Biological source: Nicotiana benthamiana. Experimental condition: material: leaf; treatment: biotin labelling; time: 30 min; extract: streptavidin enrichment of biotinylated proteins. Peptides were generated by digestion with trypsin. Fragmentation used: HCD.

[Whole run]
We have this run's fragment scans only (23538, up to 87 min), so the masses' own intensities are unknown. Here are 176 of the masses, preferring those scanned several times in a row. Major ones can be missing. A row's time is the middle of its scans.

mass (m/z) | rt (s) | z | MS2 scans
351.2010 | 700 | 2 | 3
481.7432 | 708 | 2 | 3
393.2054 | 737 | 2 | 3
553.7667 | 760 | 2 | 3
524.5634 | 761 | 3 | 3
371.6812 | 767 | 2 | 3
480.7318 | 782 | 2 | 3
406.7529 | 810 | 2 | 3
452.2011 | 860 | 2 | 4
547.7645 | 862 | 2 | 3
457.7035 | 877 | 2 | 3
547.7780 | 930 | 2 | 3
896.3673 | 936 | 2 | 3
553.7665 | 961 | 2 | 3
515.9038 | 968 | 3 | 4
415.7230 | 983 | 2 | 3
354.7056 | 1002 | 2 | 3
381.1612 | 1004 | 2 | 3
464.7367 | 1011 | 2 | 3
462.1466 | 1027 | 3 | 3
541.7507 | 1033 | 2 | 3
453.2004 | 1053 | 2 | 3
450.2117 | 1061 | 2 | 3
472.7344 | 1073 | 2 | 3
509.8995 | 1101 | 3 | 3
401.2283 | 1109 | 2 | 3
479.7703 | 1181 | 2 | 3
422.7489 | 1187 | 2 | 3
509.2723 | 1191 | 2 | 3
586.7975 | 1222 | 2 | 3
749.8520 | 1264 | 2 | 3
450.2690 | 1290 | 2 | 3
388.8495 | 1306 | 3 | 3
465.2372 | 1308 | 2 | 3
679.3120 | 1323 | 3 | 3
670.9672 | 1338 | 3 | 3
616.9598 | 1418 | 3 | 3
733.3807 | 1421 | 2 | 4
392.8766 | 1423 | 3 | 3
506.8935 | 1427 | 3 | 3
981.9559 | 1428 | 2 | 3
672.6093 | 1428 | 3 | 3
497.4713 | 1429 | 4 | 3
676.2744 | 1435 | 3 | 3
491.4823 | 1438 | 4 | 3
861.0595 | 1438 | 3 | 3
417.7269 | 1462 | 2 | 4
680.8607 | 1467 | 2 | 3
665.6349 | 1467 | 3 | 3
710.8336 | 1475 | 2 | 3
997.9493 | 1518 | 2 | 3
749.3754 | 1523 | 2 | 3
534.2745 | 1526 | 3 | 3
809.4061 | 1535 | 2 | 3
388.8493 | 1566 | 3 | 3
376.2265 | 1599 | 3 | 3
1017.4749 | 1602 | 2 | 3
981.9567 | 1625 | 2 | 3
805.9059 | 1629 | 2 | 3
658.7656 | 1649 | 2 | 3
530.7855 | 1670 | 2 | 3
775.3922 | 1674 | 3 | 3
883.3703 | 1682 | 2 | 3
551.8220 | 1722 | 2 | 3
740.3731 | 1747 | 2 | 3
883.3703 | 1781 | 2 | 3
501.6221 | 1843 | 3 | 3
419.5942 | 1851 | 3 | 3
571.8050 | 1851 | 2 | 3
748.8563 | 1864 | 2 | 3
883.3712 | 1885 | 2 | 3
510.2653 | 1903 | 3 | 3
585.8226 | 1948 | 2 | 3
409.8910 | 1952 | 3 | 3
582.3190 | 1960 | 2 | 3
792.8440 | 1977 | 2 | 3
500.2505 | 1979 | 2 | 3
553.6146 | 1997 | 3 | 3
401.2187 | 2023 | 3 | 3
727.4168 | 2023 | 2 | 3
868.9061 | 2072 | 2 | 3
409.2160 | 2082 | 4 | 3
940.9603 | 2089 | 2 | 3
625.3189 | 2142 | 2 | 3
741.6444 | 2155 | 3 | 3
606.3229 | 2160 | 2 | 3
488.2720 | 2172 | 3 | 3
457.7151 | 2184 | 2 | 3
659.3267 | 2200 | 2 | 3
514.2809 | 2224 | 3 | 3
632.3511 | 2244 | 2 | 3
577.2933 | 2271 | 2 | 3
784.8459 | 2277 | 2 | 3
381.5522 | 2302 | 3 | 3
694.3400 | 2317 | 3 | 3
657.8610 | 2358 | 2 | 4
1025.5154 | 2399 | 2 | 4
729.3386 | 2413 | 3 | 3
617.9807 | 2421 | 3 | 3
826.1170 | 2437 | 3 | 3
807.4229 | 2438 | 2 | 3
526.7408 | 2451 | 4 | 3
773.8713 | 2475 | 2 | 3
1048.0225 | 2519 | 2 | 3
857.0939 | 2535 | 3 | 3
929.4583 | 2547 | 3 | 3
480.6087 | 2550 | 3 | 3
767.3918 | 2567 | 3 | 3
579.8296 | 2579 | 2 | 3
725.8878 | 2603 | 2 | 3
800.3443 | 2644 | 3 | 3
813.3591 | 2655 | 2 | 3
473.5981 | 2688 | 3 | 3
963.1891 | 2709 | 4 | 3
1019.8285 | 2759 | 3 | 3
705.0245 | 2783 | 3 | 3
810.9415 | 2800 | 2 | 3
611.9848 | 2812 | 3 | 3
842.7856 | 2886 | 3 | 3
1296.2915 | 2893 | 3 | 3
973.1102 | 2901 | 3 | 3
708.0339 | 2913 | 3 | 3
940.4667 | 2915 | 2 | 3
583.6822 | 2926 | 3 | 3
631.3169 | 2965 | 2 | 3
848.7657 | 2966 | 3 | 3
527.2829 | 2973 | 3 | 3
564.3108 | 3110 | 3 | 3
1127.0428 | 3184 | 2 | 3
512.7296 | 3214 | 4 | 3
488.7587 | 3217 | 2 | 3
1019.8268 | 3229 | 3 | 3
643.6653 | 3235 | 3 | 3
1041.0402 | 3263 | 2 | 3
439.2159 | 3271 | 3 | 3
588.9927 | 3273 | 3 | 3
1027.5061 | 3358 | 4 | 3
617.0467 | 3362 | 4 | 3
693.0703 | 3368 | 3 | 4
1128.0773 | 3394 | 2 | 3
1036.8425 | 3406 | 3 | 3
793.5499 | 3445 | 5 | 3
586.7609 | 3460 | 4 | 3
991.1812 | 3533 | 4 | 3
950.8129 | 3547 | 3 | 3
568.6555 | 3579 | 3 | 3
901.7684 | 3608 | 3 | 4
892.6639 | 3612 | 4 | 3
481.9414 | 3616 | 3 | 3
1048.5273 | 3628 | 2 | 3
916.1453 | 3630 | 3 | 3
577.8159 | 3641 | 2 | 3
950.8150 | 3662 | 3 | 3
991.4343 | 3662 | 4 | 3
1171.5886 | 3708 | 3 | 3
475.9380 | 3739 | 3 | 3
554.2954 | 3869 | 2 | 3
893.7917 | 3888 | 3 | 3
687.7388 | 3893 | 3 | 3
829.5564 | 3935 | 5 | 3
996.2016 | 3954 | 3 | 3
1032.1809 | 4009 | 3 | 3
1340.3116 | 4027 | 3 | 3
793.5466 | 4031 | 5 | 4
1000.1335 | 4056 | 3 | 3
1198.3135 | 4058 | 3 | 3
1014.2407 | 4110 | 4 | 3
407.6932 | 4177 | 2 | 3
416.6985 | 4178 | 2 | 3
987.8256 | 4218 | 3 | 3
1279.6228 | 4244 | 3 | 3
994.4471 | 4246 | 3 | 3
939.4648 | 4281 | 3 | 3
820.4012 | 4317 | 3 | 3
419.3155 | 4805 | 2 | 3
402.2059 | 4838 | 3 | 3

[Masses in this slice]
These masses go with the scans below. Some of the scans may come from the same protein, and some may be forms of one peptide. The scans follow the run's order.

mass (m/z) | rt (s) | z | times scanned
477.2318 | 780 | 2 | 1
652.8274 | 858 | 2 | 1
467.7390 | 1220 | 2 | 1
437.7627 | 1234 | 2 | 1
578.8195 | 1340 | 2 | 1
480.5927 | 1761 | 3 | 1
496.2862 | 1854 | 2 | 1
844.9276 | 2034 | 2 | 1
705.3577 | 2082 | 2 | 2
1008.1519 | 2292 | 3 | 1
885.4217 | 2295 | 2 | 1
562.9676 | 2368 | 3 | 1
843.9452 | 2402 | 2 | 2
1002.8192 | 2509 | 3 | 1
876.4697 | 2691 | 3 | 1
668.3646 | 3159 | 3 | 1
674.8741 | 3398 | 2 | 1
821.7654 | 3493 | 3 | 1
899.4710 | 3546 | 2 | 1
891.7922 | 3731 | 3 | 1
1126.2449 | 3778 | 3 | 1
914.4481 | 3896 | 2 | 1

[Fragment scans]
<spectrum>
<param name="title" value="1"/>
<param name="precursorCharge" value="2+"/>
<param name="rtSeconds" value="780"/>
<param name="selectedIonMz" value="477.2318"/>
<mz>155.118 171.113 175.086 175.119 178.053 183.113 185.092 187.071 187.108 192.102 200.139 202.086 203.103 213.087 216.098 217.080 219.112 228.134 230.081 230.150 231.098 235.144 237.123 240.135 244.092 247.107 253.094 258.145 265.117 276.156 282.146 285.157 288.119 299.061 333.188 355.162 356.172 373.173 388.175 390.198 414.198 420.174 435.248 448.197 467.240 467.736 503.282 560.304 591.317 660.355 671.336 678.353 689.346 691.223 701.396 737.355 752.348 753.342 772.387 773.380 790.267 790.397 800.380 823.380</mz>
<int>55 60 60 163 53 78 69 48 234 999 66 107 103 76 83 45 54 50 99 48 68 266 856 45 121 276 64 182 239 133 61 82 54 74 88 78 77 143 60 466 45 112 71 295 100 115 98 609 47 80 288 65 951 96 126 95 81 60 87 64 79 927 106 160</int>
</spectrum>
Annotated peaks:
171.113  int GI
187.071  int EG
200.139  int IN-CO
203.103  int TE-CO
213.087  int TE-H2O
216.098  int NE-CO
228.134  int IN
231.098  int TE
237.123  a_2
244.092  int NE
247.107  b_2-H2O
258.145  y_2-H2O
265.117  b_2
276.156  y_2
285.157  int GIN
288.119  int TEG
373.173  y_3-NH3
390.198  y_3
414.198  int EGIN
503.282  y_4
560.304  y_5
671.336  y_6-H2O
689.346  y_6
772.387  y_7-H2O
790.397  y_7
Proposed sequence: YTEGINEK (99%)

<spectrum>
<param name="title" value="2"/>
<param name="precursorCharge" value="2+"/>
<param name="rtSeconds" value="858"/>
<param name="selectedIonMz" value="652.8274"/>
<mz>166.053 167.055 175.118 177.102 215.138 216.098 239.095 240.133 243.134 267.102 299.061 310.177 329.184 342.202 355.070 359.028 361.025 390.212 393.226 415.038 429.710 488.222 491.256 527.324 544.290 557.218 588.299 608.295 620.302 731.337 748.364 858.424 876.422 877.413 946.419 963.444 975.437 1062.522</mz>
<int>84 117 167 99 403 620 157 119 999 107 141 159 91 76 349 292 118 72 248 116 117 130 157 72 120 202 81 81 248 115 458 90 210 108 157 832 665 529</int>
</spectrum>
Annotated peaks:
175.118  y_1
215.138  a_2
216.098  int SQ
243.134  b_2
342.202  b_3
390.212  y_3
429.710  y_7-H2O++
491.256  y_4
620.302  y_5
731.337  y_6-NH3
748.364  y_6
876.422  y_7
946.419  y_8-NH3
963.444  y_8
1062.522  y_9
Proposed sequence: LEVSQQETNTR (99%)

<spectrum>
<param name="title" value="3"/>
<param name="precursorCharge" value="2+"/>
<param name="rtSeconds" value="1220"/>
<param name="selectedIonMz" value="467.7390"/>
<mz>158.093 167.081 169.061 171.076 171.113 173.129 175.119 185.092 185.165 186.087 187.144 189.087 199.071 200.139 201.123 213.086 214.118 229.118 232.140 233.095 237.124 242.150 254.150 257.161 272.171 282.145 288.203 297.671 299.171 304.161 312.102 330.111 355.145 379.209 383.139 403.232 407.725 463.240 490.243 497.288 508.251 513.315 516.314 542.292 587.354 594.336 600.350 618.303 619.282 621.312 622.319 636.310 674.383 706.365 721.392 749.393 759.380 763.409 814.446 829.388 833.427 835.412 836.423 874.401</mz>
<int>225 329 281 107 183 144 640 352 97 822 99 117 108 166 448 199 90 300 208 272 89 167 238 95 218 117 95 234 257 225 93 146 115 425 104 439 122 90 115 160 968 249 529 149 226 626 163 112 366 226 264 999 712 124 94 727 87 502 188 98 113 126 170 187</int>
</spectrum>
Annotated peaks:
158.093  a_2
169.061  b_2-NH3
175.119  y_1
186.087  b_2
232.140  y_2
282.145  b_3-NH3
299.171  b_3
379.209  y_3
490.243  y_4-H2O
508.251  y_4
618.303  y_5-H2O
619.282  y_5-NH3
636.310  y_5
749.393  y_6
Proposed sequence: ANLQEFGR (99%)

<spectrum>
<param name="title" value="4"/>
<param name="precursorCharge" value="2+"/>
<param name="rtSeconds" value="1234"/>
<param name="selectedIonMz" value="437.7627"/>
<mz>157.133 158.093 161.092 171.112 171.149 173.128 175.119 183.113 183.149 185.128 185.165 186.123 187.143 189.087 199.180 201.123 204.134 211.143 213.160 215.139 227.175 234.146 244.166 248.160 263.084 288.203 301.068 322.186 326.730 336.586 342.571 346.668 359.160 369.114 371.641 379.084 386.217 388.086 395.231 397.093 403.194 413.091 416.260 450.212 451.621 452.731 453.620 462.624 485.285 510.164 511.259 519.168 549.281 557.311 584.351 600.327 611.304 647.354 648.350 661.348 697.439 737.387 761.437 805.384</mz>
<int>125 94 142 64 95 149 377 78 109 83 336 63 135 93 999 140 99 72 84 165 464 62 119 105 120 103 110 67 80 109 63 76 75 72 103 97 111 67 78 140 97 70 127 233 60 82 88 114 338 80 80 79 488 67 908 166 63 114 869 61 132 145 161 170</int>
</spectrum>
Annotated peaks:
158.093  y_1-NH3
175.119  y_1
199.180  a_2
227.175  b_2
386.217  y_3-CH4SO
450.212  y_3
485.285  y_4-CH4SO
549.281  y_4
584.351  y_5-CH4SO
648.350  y_5
697.439  y_6-CH4SO
761.437  y_6
Proposed sequence: LLVVM[+15.9949]QR (99%)

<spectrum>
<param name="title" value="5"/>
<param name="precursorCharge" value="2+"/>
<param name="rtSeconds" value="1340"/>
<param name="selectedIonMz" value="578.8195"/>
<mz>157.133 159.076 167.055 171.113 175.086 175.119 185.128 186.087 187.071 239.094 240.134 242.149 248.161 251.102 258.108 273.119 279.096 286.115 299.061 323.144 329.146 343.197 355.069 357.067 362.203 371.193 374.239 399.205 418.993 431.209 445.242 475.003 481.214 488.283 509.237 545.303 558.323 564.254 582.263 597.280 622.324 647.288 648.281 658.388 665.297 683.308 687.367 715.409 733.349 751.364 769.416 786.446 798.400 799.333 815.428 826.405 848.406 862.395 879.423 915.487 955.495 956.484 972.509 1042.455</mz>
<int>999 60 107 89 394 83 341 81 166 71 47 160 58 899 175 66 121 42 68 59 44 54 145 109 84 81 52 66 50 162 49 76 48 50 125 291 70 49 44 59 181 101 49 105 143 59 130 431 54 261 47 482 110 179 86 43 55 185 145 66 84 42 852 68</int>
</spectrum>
Annotated peaks:
157.133  a_2
159.076  int GE-CO
171.113  int IG
185.128  b_2
187.071  int GE
242.149  b_3
258.108  int GEA
286.115  int GNN
343.197  a_4
371.193  b_4
374.239  y_3
488.283  y_4
545.303  y_5
658.388  y_6
715.409  y_7
769.416  y_8-NH3
786.446  y_8
879.423  b_10-H2O
915.487  y_9
972.509  y_10
Proposed sequence: AIGEAGLGNNIK (99%)

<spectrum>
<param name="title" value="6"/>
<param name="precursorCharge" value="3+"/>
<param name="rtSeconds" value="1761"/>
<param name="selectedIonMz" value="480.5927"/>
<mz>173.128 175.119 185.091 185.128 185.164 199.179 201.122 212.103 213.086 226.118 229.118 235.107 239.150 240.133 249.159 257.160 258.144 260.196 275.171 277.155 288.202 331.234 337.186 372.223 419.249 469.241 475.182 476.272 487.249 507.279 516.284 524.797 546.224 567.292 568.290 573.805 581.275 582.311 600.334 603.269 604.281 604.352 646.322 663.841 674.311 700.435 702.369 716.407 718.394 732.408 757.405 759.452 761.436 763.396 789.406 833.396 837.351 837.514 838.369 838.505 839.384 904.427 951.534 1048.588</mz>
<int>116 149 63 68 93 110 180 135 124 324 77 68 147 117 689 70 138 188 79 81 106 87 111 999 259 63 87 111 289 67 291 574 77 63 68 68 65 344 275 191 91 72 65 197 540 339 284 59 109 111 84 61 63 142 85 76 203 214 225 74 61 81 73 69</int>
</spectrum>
Annotated peaks:
249.159  a_2
260.196  y_2
277.155  b_2
331.234  y_3
419.249  y_8++
476.272  y_9++
516.284  y_10-NH3++
524.797  y_10++
582.311  y_11++
603.269  b_5
663.841  y_12++
700.435  y_7
951.534  y_9
1048.588  y_10
Proposed sequence: LYDPNHGALQALK (99%)
Probably mixed in: KPDFDAYIDPQK, charge 3, m/z 479.57; its peaks: y_2 275.171, y_3 372.223, y_4 487.249, y_5 600.334, b_6 674.311, y_6 763.396

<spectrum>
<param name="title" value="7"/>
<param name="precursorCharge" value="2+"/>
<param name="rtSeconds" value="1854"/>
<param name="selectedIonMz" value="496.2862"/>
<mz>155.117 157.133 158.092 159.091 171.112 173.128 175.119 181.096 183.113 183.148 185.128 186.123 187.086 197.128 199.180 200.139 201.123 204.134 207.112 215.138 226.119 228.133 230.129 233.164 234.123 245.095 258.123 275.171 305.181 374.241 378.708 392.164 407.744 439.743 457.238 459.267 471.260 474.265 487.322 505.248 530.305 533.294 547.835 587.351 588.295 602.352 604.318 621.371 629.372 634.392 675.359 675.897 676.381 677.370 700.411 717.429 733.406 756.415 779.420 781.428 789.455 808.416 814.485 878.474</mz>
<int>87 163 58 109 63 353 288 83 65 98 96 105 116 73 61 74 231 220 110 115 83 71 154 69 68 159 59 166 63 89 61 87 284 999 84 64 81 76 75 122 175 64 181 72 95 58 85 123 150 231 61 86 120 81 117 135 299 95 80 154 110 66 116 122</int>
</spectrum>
Annotated peaks:
183.148  a_2
186.123  y_2-H2O
204.134  y_2
228.133  int VAG
275.171  y_3
374.241  y_4
392.164  int PM[+15.9949]F
407.744  y_8-CH4SO++
439.743  y_8++
487.322  y_5
505.248  b_4
604.318  int PM[+15.9949]FIV
634.392  y_6
717.429  y_7-CH4SO
781.428  y_7
814.485  y_8-CH4SO
878.474  y_8
Proposed sequence: IPM[+15.9949]FIVAGK (99%)

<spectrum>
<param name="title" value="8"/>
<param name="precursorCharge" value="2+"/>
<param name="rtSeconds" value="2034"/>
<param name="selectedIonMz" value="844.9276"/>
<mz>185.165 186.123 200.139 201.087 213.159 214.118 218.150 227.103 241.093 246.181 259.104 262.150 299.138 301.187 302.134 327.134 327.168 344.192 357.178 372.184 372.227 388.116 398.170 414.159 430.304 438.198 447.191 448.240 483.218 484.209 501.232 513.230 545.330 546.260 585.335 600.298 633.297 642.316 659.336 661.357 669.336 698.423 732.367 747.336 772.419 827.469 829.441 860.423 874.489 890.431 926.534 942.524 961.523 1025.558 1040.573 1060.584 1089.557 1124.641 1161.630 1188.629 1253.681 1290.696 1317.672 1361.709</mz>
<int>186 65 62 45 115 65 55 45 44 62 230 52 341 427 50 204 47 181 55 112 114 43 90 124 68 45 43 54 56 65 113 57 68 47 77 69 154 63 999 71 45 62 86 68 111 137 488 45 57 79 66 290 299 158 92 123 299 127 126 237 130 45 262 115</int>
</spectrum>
Annotated peaks:
241.093  b_3-H2O
246.181  y_2
259.104  b_3
302.134  int SDV
344.192  a_4
357.178  int NIE
372.184  b_4
414.159  int PNSD
448.240  y_4
483.218  b_5-H2O
484.209  b_5-NH3
501.232  b_5
513.230  int PNSDV
600.298  b_6
642.316  y_6-NH3
659.336  y_6
747.336  b_7
772.419  y_7
829.441  y_8
860.423  b_8
942.524  y_9
1025.558  y_10-CH4SO
1089.557  y_10
1188.629  y_11
1253.681  y_12-CH4SO
1317.672  y_12
Proposed sequence: GSNIEVM[+15.9949]LGLPNSDVK (99%)

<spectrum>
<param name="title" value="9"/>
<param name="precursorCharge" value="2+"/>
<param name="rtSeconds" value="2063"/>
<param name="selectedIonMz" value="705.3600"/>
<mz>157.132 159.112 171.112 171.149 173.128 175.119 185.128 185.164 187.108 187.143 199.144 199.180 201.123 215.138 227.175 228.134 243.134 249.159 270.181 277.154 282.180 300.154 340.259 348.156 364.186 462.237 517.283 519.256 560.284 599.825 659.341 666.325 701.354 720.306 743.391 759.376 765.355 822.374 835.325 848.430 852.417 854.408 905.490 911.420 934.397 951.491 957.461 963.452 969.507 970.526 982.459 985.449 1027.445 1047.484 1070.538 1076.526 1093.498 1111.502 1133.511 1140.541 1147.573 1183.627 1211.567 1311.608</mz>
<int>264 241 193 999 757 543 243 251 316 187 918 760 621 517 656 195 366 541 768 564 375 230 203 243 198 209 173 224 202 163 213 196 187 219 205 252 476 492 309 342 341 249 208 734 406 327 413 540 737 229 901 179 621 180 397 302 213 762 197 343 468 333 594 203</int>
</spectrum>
Annotated peaks:
171.149  a_2
175.119  y_1
199.144  b_2
270.181  b_3
300.154  int ALD
701.354  y_6-CH4SO
765.355  y_6
848.430  y_7-CH4SO
957.461  b_9-H2O
963.452  y_8-CH4SO
1027.445  y_8
1140.541  y_9
1147.573  y_10-CH4SO
1211.567  y_10
Proposed sequence: VVALDFSENM[+15.9949]LR (90%)

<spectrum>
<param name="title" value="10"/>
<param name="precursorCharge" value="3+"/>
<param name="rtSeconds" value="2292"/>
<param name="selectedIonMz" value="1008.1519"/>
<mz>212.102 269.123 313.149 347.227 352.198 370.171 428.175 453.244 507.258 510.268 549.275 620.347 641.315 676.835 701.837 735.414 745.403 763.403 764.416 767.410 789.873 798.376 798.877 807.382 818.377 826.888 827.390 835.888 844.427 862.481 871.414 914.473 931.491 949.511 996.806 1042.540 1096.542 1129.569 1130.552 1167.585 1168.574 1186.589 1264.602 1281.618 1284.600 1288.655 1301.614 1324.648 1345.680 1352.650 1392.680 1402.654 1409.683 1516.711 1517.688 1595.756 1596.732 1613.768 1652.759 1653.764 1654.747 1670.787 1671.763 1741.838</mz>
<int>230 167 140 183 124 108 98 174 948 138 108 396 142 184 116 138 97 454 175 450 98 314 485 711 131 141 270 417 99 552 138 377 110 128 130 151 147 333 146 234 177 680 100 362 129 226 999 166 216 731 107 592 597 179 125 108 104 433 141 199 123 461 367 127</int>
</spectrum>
Annotated peaks:
212.102  int PN
269.123  int GPN
313.149  int PNT
347.227  y_3
352.198  b_3
370.171  int GPNT
428.175  int PNTN[+0.9840]
453.244  b_4
507.258  y_4
510.268  b_5
620.347  y_5
641.315  b_13++
676.835  b_14++
701.837  y_12++
735.414  a_8
745.403  b_8-H2O
763.403  b_8
767.410  y_6
798.376  y_14-H2O++
798.877  y_14-NH3++
807.382  y_14++
826.888  y_15-H2O++
827.390  y_15-NH3++
835.888  y_15++
862.481  b_9
871.414  y_16++
914.473  y_7
931.491  b_10-H2O
949.511  b_10
1042.540  y_8
1096.542  b_11
1129.569  y_9
1167.585  b_12
1168.574  y_10-H2O
1186.589  y_10
1264.602  b_13-NH3
1281.618  b_13
1284.600  y_11-NH3
1288.655  b_14-CH4SO
1301.614  y_11
1345.680  b_15-CH4SO
1352.650  b_14
1402.654  y_12
1409.683  b_15
1516.711  y_13
1595.756  y_14-H2O
1596.732  y_14-NH3
1613.768  y_14
1652.759  y_15-H2O
1653.764  y_15-NH3
1670.787  y_15
1741.838  y_16
Proposed sequence: LTHTGPGVVSM[+15.9949]ANAGPNTN[+0.9840]GSQFFIC[+57.0215]TVK (99%)

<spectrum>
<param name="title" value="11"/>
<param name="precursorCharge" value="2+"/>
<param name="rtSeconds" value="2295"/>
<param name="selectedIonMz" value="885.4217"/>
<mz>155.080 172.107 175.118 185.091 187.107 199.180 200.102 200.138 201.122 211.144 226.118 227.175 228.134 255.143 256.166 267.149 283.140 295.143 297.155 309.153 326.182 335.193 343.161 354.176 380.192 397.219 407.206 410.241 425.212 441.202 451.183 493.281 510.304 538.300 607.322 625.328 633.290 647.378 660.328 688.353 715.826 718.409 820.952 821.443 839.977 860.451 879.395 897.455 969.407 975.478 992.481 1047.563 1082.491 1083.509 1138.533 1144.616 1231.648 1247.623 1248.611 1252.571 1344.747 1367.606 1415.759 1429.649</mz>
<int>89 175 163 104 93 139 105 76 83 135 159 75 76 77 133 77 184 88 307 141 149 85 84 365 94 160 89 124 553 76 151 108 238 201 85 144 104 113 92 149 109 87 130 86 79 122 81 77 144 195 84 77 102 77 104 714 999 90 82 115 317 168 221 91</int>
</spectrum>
Annotated peaks:
175.118  y_1
256.166  b_3
660.328  y_6
860.451  y_8
975.478  y_9
1138.533  y_10
1252.571  y_11
1367.606  y_12
Proposed sequence: AALFDNYDSIEEGGIR (90%)

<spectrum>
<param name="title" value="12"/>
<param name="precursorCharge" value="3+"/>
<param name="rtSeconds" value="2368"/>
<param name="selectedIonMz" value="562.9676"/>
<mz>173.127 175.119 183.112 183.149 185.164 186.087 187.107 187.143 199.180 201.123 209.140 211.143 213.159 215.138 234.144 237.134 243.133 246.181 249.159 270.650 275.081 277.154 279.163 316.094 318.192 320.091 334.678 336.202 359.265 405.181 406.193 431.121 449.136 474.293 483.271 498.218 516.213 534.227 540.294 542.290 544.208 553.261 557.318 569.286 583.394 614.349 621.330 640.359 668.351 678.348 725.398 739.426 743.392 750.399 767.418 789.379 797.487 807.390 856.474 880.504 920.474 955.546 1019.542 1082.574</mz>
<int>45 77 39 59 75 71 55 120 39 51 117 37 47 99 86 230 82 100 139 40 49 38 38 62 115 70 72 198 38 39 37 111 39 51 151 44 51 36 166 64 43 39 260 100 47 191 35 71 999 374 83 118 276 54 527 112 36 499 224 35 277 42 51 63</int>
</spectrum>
Annotated peaks:
185.164  int VL-CO
186.087  int GQ
209.140  a_2
213.159  int VL
215.138  int LE-CO
237.134  b_2
243.133  int LE
246.181  y_2
270.650  b_5++
318.192  b_3-H2O
320.091  int GM[+15.9949]D
334.678  b_6++
336.202  b_3
359.265  y_3
449.136  int EGM[+15.9949]D
474.293  y_4
483.271  b_4
540.294  b_5
614.349  y_6-CH4SO
621.330  y_5
640.359  a_6
668.351  b_6
678.348  y_6
739.426  a_7
743.392  y_7-CH4SO
750.399  b_7-NH3
767.418  b_7
789.379  y_7-H2O
807.390  y_7
856.474  y_8-CH4SO
880.504  b_8
920.474  y_8
955.546  y_9-CH4SO
1019.542  y_9
Proposed sequence: HVVFGQVLEGM[+15.9949]DIVK (95%)

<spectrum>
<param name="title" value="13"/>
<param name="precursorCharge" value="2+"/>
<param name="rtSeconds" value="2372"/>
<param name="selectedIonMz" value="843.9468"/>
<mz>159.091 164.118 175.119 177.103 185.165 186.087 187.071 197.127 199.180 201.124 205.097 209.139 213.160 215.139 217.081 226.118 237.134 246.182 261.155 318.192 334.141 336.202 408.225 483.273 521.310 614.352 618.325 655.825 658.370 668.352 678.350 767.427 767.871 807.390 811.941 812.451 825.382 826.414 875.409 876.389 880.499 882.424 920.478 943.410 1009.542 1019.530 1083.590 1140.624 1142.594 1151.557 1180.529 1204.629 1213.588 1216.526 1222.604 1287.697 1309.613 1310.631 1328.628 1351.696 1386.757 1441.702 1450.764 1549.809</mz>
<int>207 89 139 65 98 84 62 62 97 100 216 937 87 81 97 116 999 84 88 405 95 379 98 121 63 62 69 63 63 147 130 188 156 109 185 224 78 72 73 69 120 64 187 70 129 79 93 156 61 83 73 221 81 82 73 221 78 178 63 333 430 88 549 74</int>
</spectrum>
The same neutral mass as scan 12, at another charge and at about the same time. Recurring here: scan 12's b_6, b_7, b_8, y_2, y_6, y_7, y_8 and y_9.
Annotated peaks:
177.103  int FG-CO
185.165  int VL-CO
186.087  int GQ
187.071  int EG
205.097  int FG
209.139  a_2
213.160  int VL
237.134  b_2
246.182  y_2
318.192  b_3-H2O
336.202  b_3
483.273  b_4
614.352  y_6-CH4SO
655.825  b_12-H2O++
668.352  b_6
678.350  y_6
767.427  b_7
807.390  y_7
880.499  b_8
920.478  y_8
1009.542  b_9
1019.530  y_9
1140.624  y_11-CH4SO
1204.629  y_11
1213.588  b_11
1287.697  y_12-CH4SO
1310.631  b_12-H2O
1328.628  b_12
1351.696  y_12
1386.757  y_13-CH4SO
1441.702  b_13
1450.764  y_13
1549.809  y_14
Proposed sequence: HVVFGQVLEGM[+15.9949]DIVK (99%)

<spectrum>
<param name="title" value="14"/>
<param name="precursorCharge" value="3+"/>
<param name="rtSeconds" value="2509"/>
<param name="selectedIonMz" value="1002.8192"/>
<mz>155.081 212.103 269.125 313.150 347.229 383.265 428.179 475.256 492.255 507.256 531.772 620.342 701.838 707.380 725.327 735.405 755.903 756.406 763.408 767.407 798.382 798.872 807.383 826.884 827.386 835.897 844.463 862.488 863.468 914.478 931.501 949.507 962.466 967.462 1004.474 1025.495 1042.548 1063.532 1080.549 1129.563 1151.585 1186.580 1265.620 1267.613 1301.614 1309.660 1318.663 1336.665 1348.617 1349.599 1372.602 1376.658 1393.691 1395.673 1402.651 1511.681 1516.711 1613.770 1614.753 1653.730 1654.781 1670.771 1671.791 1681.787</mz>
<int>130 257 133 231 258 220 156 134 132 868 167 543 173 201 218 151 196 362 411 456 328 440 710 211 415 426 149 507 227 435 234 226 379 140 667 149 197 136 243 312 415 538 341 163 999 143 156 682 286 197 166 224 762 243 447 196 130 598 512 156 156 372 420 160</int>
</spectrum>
Relative to scan 10, the neutral mass is about 16.00 Da lighter. The peaks in common include that scan's y_11, y_12, y_12++, y_13, y_14, y_14++, y_15 and y_15++. Moved by the same mass: scan 10's b_11 to 1080.549, b_12 to 1151.585, b_13 to 1265.620, b_14 to 1336.665, b_15 to 1393.691.
Annotated peaks:
155.081  int GP
212.103  int PN
269.125  int GPN
313.150  int PNT
347.229  y_3
428.179  int PNTN[+0.9840]
475.256  b_10++
492.255  b_5-H2O
507.256  y_4
531.772  b_11-H2O++
620.342  y_5
701.838  y_12++
763.408  b_8
767.407  y_6
798.382  y_14-H2O++
798.872  y_14-NH3++
807.383  y_14++
826.884  y_15-H2O++
827.386  y_15-NH3++
835.897  y_15++
844.463  b_9-H2O
862.488  b_9
914.478  y_7
931.501  b_10-H2O
949.507  b_10
1025.495  y_8-NH3
1042.548  y_8
1080.549  b_11
1129.563  y_9
1151.585  b_12
1186.580  y_10
1265.620  b_13
1301.614  y_11
1318.663  b_14-H2O
1336.665  b_14
1372.602  b_27-NH3++
1376.658  b_15-NH3
1393.691  b_15
1402.651  y_12
1516.711  y_13
1613.770  y_14
1653.730  y_15-NH3
1670.771  y_15
Proposed sequence: LTHTGPGVVSMANAGPNTN[+0.9840]GSQFFIC[+57.0215]TVK (98%)

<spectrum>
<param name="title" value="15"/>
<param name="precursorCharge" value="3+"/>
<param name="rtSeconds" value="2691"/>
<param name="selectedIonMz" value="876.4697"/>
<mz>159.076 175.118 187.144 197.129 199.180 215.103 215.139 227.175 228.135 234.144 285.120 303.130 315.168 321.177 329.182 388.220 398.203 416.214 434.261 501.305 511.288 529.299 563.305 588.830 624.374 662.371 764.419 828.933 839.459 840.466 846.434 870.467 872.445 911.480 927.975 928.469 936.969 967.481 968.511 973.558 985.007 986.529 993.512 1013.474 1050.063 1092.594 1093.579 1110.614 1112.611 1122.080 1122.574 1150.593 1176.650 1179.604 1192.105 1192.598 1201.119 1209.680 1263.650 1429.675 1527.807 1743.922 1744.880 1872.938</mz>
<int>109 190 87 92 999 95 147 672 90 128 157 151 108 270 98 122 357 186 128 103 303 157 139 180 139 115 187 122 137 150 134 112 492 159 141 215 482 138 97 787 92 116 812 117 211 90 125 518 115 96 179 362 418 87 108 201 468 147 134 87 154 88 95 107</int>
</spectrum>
Annotated peaks: none made
Proposed sequence: unknown

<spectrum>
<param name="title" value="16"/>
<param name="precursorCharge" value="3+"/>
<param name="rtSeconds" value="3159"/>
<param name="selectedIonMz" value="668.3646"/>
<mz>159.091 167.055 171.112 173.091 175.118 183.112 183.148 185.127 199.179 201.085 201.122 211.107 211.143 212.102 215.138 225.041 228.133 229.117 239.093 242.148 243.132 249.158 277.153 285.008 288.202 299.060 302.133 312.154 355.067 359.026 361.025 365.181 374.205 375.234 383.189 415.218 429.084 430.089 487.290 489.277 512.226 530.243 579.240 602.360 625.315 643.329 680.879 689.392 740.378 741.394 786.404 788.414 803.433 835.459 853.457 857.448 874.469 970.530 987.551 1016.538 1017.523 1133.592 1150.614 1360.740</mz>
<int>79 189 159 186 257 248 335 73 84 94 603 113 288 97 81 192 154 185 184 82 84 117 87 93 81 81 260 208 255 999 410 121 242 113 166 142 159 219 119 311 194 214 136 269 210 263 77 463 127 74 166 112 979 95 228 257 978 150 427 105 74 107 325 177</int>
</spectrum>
Annotated peaks:
173.091  int TA
175.118  y_1
183.148  int LP-CO
185.127  int LA
201.085  int AE
201.122  a_2
211.107  b_2-H2O
211.143  int LP
215.138  int EL-CO
228.133  int LN
229.117  b_2
243.132  int EL
249.158  int IY-CO
277.153  int IY
288.202  y_2
302.133  int TAE
312.154  b_3-H2O
374.205  int PIY
375.234  y_3
383.189  b_4-H2O
415.218  int TAEL
487.290  int LPIY
489.277  y_4
512.226  b_5-H2O
530.243  b_5
602.360  y_5
625.315  b_6-H2O
643.329  b_6
680.879  y_12++
689.392  y_6
740.378  b_7
786.404  y_7-NH3
803.433  y_7
835.459  b_8-H2O
853.457  b_8
857.448  y_8-NH3
874.469  y_8
970.530  y_9-NH3
987.551  y_9
1133.592  y_10-NH3
1150.614  y_10
1360.740  y_12
Proposed sequence: EVTAELPIYLANSLNSLR (99%)

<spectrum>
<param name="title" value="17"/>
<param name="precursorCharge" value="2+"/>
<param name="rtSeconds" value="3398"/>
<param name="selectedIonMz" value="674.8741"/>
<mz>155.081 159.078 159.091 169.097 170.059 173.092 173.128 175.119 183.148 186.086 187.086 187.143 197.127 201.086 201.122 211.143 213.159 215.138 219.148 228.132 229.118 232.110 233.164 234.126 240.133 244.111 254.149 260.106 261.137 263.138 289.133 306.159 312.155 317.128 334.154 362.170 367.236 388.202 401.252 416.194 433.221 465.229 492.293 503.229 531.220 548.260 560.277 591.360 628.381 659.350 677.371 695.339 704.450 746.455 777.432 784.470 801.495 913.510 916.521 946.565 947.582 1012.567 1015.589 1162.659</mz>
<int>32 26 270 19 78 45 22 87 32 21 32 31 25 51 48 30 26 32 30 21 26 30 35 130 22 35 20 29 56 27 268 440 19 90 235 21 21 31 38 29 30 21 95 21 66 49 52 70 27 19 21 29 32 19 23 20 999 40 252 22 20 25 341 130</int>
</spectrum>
Annotated peaks:
159.091  immonium W
175.119  y_1
183.148  int PI-CO
211.143  int PI
213.159  int IV
306.159  a_2
312.155  int VDP
334.154  b_2
362.170  int FVD
367.236  int PIVG
401.252  y_7++
433.221  b_3
492.293  y_4
591.360  y_5
704.450  y_6
784.470  y_7-NH3
801.495  y_7
916.521  y_8
1015.589  y_9
1162.659  y_10
Proposed sequence: WFVDPIVGFLR (99%)

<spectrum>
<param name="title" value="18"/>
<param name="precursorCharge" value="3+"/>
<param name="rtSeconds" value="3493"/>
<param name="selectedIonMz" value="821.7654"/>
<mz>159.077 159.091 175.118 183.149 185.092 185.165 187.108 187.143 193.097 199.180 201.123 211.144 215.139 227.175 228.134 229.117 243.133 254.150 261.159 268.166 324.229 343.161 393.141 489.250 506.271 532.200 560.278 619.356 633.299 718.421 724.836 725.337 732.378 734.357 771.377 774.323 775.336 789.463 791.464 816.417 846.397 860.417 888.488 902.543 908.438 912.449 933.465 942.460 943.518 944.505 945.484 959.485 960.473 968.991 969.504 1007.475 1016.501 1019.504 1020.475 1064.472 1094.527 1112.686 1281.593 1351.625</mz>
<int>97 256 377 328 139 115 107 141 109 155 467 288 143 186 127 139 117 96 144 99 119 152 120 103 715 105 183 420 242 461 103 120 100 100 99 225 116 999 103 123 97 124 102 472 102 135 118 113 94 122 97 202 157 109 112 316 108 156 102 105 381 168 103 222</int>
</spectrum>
Annotated peaks:
175.118  y_1
183.149  int PL-CO
185.092  int PS
199.180  a_2
211.144  int PL
227.175  b_2
228.134  int AVG
261.159  int LF
324.229  int PLI
393.141  int GYGD
489.250  y_4-NH3
506.271  y_4
619.356  y_5
718.421  y_6
771.377  b_7-H2O
789.463  y_7
860.417  b_8
902.543  y_8
942.460  b_9-NH3
959.485  b_9
1016.501  b_10
1112.686  y_10
1351.625  b_13
Proposed sequence: ILFNDGEAVGYGDPLIAVLPSFR (99%)

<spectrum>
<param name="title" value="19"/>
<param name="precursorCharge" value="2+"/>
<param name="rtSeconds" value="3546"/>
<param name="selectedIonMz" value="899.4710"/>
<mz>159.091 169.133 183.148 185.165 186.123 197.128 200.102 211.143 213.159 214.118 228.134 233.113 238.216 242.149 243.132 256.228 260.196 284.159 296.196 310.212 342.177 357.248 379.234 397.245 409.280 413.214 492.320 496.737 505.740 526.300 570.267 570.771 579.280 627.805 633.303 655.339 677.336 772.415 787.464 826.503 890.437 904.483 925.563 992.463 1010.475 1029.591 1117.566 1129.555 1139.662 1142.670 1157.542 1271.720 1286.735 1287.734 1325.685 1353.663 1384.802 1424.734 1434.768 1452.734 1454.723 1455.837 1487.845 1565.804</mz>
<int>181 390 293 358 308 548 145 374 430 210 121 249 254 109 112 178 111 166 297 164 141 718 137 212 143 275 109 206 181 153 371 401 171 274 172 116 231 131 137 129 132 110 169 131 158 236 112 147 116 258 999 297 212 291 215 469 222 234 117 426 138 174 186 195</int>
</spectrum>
Annotated peaks: none made
Proposed sequence: unidentified

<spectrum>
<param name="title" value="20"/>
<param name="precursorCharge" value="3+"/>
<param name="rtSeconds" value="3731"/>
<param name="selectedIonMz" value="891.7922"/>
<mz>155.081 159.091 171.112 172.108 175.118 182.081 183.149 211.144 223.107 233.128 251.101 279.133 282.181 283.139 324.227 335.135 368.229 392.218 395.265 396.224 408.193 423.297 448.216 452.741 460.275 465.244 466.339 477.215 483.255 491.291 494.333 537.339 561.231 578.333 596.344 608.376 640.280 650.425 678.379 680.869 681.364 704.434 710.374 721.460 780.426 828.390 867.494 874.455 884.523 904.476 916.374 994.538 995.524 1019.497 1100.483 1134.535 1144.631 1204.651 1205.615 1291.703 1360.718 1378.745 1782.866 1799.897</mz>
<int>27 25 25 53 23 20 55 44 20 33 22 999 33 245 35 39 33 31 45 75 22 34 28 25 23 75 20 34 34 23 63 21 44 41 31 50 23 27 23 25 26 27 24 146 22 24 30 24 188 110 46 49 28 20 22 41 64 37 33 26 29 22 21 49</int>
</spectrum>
Annotated peaks:
155.081  int PG
182.081  y_1
183.149  int PL-CO
211.144  int PL
223.107  int SY-CO
251.101  int SY
279.133  y_2
282.181  b_3
283.139  int PGQ
324.227  int PLL
392.218  y_3
395.265  b_4
396.224  int PGQI
408.193  int PYF
423.297  int PLLV
466.339  a_5
483.255  int PGQIS
494.333  b_5
537.339  int PLLVN
561.231  int YFSY
608.376  b_6
650.425  int PLLVNI
704.434  b_7-NH3
721.460  b_7
867.494  b_8-NH3
884.523  b_8
1144.631  b_10
1291.703  b_11
1360.718  b_12-H2O
1378.745  b_12
1782.866  b_16-NH3
1799.897  b_16
Proposed sequence: APLLVNIYPYFSYSGNPGQISLPY (99%)

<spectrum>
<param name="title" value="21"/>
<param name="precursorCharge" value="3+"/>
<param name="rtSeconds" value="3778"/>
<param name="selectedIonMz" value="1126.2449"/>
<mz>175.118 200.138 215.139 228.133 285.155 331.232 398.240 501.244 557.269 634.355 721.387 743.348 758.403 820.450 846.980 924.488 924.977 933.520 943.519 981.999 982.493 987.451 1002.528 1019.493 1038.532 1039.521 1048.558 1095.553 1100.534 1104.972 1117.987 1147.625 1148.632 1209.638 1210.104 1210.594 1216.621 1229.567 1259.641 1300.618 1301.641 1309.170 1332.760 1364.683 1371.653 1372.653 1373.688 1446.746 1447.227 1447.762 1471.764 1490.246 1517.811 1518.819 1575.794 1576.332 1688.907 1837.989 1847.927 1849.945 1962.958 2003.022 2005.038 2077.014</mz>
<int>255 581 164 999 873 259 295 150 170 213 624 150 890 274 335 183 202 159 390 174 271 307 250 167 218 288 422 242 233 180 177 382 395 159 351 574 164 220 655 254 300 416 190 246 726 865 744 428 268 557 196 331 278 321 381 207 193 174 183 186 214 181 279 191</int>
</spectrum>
Annotated peaks:
200.138  a_2
228.133  b_2
285.155  b_3
331.232  y_3
398.240  b_4
758.403  y_8
924.488  y_18++
943.519  y_10
981.999  y_19++
982.493  y_19++ 13C
1038.532  y_20++
1210.104  y_23++
1259.641  y_24++
1301.641  b_24-NH3++
1309.170  y_25++
1364.683  y_26-NH3++
1446.746  y_27++
1471.764  y_15
1490.246  y_28++
1847.927  y_18
1962.958  y_19
Proposed sequence: NLGLSFQVVDDILDFTQSAEQLGKPAGSDLAK (90%)

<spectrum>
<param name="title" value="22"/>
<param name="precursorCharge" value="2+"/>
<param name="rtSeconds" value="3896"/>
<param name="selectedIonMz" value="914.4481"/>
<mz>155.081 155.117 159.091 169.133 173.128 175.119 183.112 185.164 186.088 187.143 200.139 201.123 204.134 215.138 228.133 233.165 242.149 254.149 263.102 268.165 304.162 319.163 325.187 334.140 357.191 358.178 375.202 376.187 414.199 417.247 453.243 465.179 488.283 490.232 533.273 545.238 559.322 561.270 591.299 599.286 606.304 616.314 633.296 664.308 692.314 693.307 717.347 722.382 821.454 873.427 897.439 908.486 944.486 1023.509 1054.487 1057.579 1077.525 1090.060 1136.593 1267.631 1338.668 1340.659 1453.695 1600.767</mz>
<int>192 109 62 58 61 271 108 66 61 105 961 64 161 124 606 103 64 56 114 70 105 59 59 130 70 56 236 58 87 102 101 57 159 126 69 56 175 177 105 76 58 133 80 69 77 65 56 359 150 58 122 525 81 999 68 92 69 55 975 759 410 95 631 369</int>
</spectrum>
Annotated peaks:
175.119  y_1
200.139  a_2
228.133  b_2
263.102  int FD
304.162  y_2
334.140  int FDA
357.191  b_3-H2O
358.178  b_3-NH3
375.202  b_3
376.187  int LFD
417.247  y_3
465.179  int FDAM
488.283  y_4
490.232  b_4
533.273  a_5
559.322  y_5
561.270  b_5
664.308  a_6
692.314  b_6
722.382  y_6
821.454  y_7
908.486  y_8
1023.509  y_9
1136.593  y_10
1267.631  y_11
1338.668  y_12
1453.695  y_13
1600.767  y_14
Proposed sequence: NLFDAMLDSVYAALER (99%)

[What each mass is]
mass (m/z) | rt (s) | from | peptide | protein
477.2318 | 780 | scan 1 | YTEGINEK | Phototropin-2-like isoform X1 (A0AC58TBF2)
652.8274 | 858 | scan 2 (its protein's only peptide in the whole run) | LEVSQQETNTR | peptidylprolyl isomerase (A0A1U7VVU6) (rests on one peptide)
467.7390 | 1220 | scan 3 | ANLQEFGR | aldehyde dehydrogenase (NAD(+)) (A0A1U7XQP3)
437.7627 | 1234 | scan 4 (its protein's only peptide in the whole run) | LLVVM[+15.9949]QR | 5'-nucleotidase domain-containing protein 4 isoform X1 (A0A1U7VLG3) (rests on one peptide)
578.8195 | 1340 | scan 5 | AIGEAGLGNNIK | Glucan endo-1,3-beta-glucosidase, basic vacuolar isoform GGIB50 (P23546)
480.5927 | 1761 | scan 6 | LYDPNHGALQALK | Glucan endo-1,3-beta-glucosidase, basic vacuolar isoform GGIB50 (P23546)
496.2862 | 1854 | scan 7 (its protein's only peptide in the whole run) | IPM[+15.9949]FIVAGK | Prolyl endopeptidase (A0A1U7UZR6) (rests on one peptide)
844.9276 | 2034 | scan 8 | GSNIEVM[+15.9949]LGLPNSDVK | Glucan endo-1,3-beta-glucosidase, basic vacuolar isoform GGIB50 (P23546)
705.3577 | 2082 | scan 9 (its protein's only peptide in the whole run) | VVALDFSENM[+15.9949]LR | Uncharacterized methyltransferase At2g41040, chloroplastic-like (A0A1U7YSA3) (rests on one peptide)
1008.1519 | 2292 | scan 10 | LTHTGPGVVSM[+15.9949]ANAGPNTN[+0.9840]GSQFFIC[+57.0215]TVK | Peptidyl-prolyl cis-trans isomerase (A0A1S4AWT3)
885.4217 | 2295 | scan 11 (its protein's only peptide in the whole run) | AALFDNYDSIEEGGIR | Bet1-like SNARE 1-2 (A0A1S4B6L9) (rests on one peptide)
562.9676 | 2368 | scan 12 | HVVFGQVLEGM[+15.9949]DIVK | Peptidyl-prolyl cis-trans isomerase (A0A1S4AWT3)
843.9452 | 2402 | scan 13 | HVVFGQVLEGM[+15.9949]DIVK | Peptidyl-prolyl cis-trans isomerase (A0A1S4AWT3)
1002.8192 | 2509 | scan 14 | LTHTGPGVVSMANAGPNTN[+0.9840]GSQFFIC[+57.0215]TVK | Peptidyl-prolyl cis-trans isomerase (A0A1S4AWT3)
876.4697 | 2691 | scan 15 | unlabelled | -
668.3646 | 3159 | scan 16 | EVTAELPIYLANSLNSLR | threonine synthase (A0A1U7X2P5)
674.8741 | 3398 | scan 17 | WFVDPIVGFLR | a variant or close relative of Glucan endo-1,3-beta-glucosidase, basic vacuolar isoform GGIB50 (P23546)
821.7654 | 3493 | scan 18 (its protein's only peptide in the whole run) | ILFNDGEAVGYGDPLIAVLPSFR | Uncharacterized protein LOC104234041 isoform X1 (A0A1U7XH83) (rests on one peptide)
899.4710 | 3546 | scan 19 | unlabelled | -
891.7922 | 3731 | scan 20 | APLLVNIYPYFSYSGNPGQISLPY | Glucan endo-1,3-beta-glucosidase, basic vacuolar isoform GGIB50 (P23546)
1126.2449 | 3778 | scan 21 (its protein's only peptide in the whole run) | NLGLSFQVVDDILDFTQSAEQLGKPAGSDLAK | Probable solanesyl-diphosphate synthase 3, chloroplastic (A0A1U7YE08) (rests on one peptide)
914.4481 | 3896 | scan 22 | NLFDAMLDSVYAALER | Glucan endo-1,3-beta-glucosidase, basic vacuolar isoform GGIB50 (P23546)

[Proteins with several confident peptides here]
- Scans 5, 6, 8, 17, 20 and 22: 6 peptides of Glucan endo-1,3-beta-glucosidase, basic vacuolar isoform GGIB50 (P23546, Nicotiana tabacum) or of its close relatives.
- Scans 10, 12, 13 and 14: 2 peptides of Peptidyl-prolyl cis-trans isomerase (LOC107802154, A0A1S4AWT3, Nicotiana tabacum). These scans cover residues 170-198 and 206-220 of its 248 residues.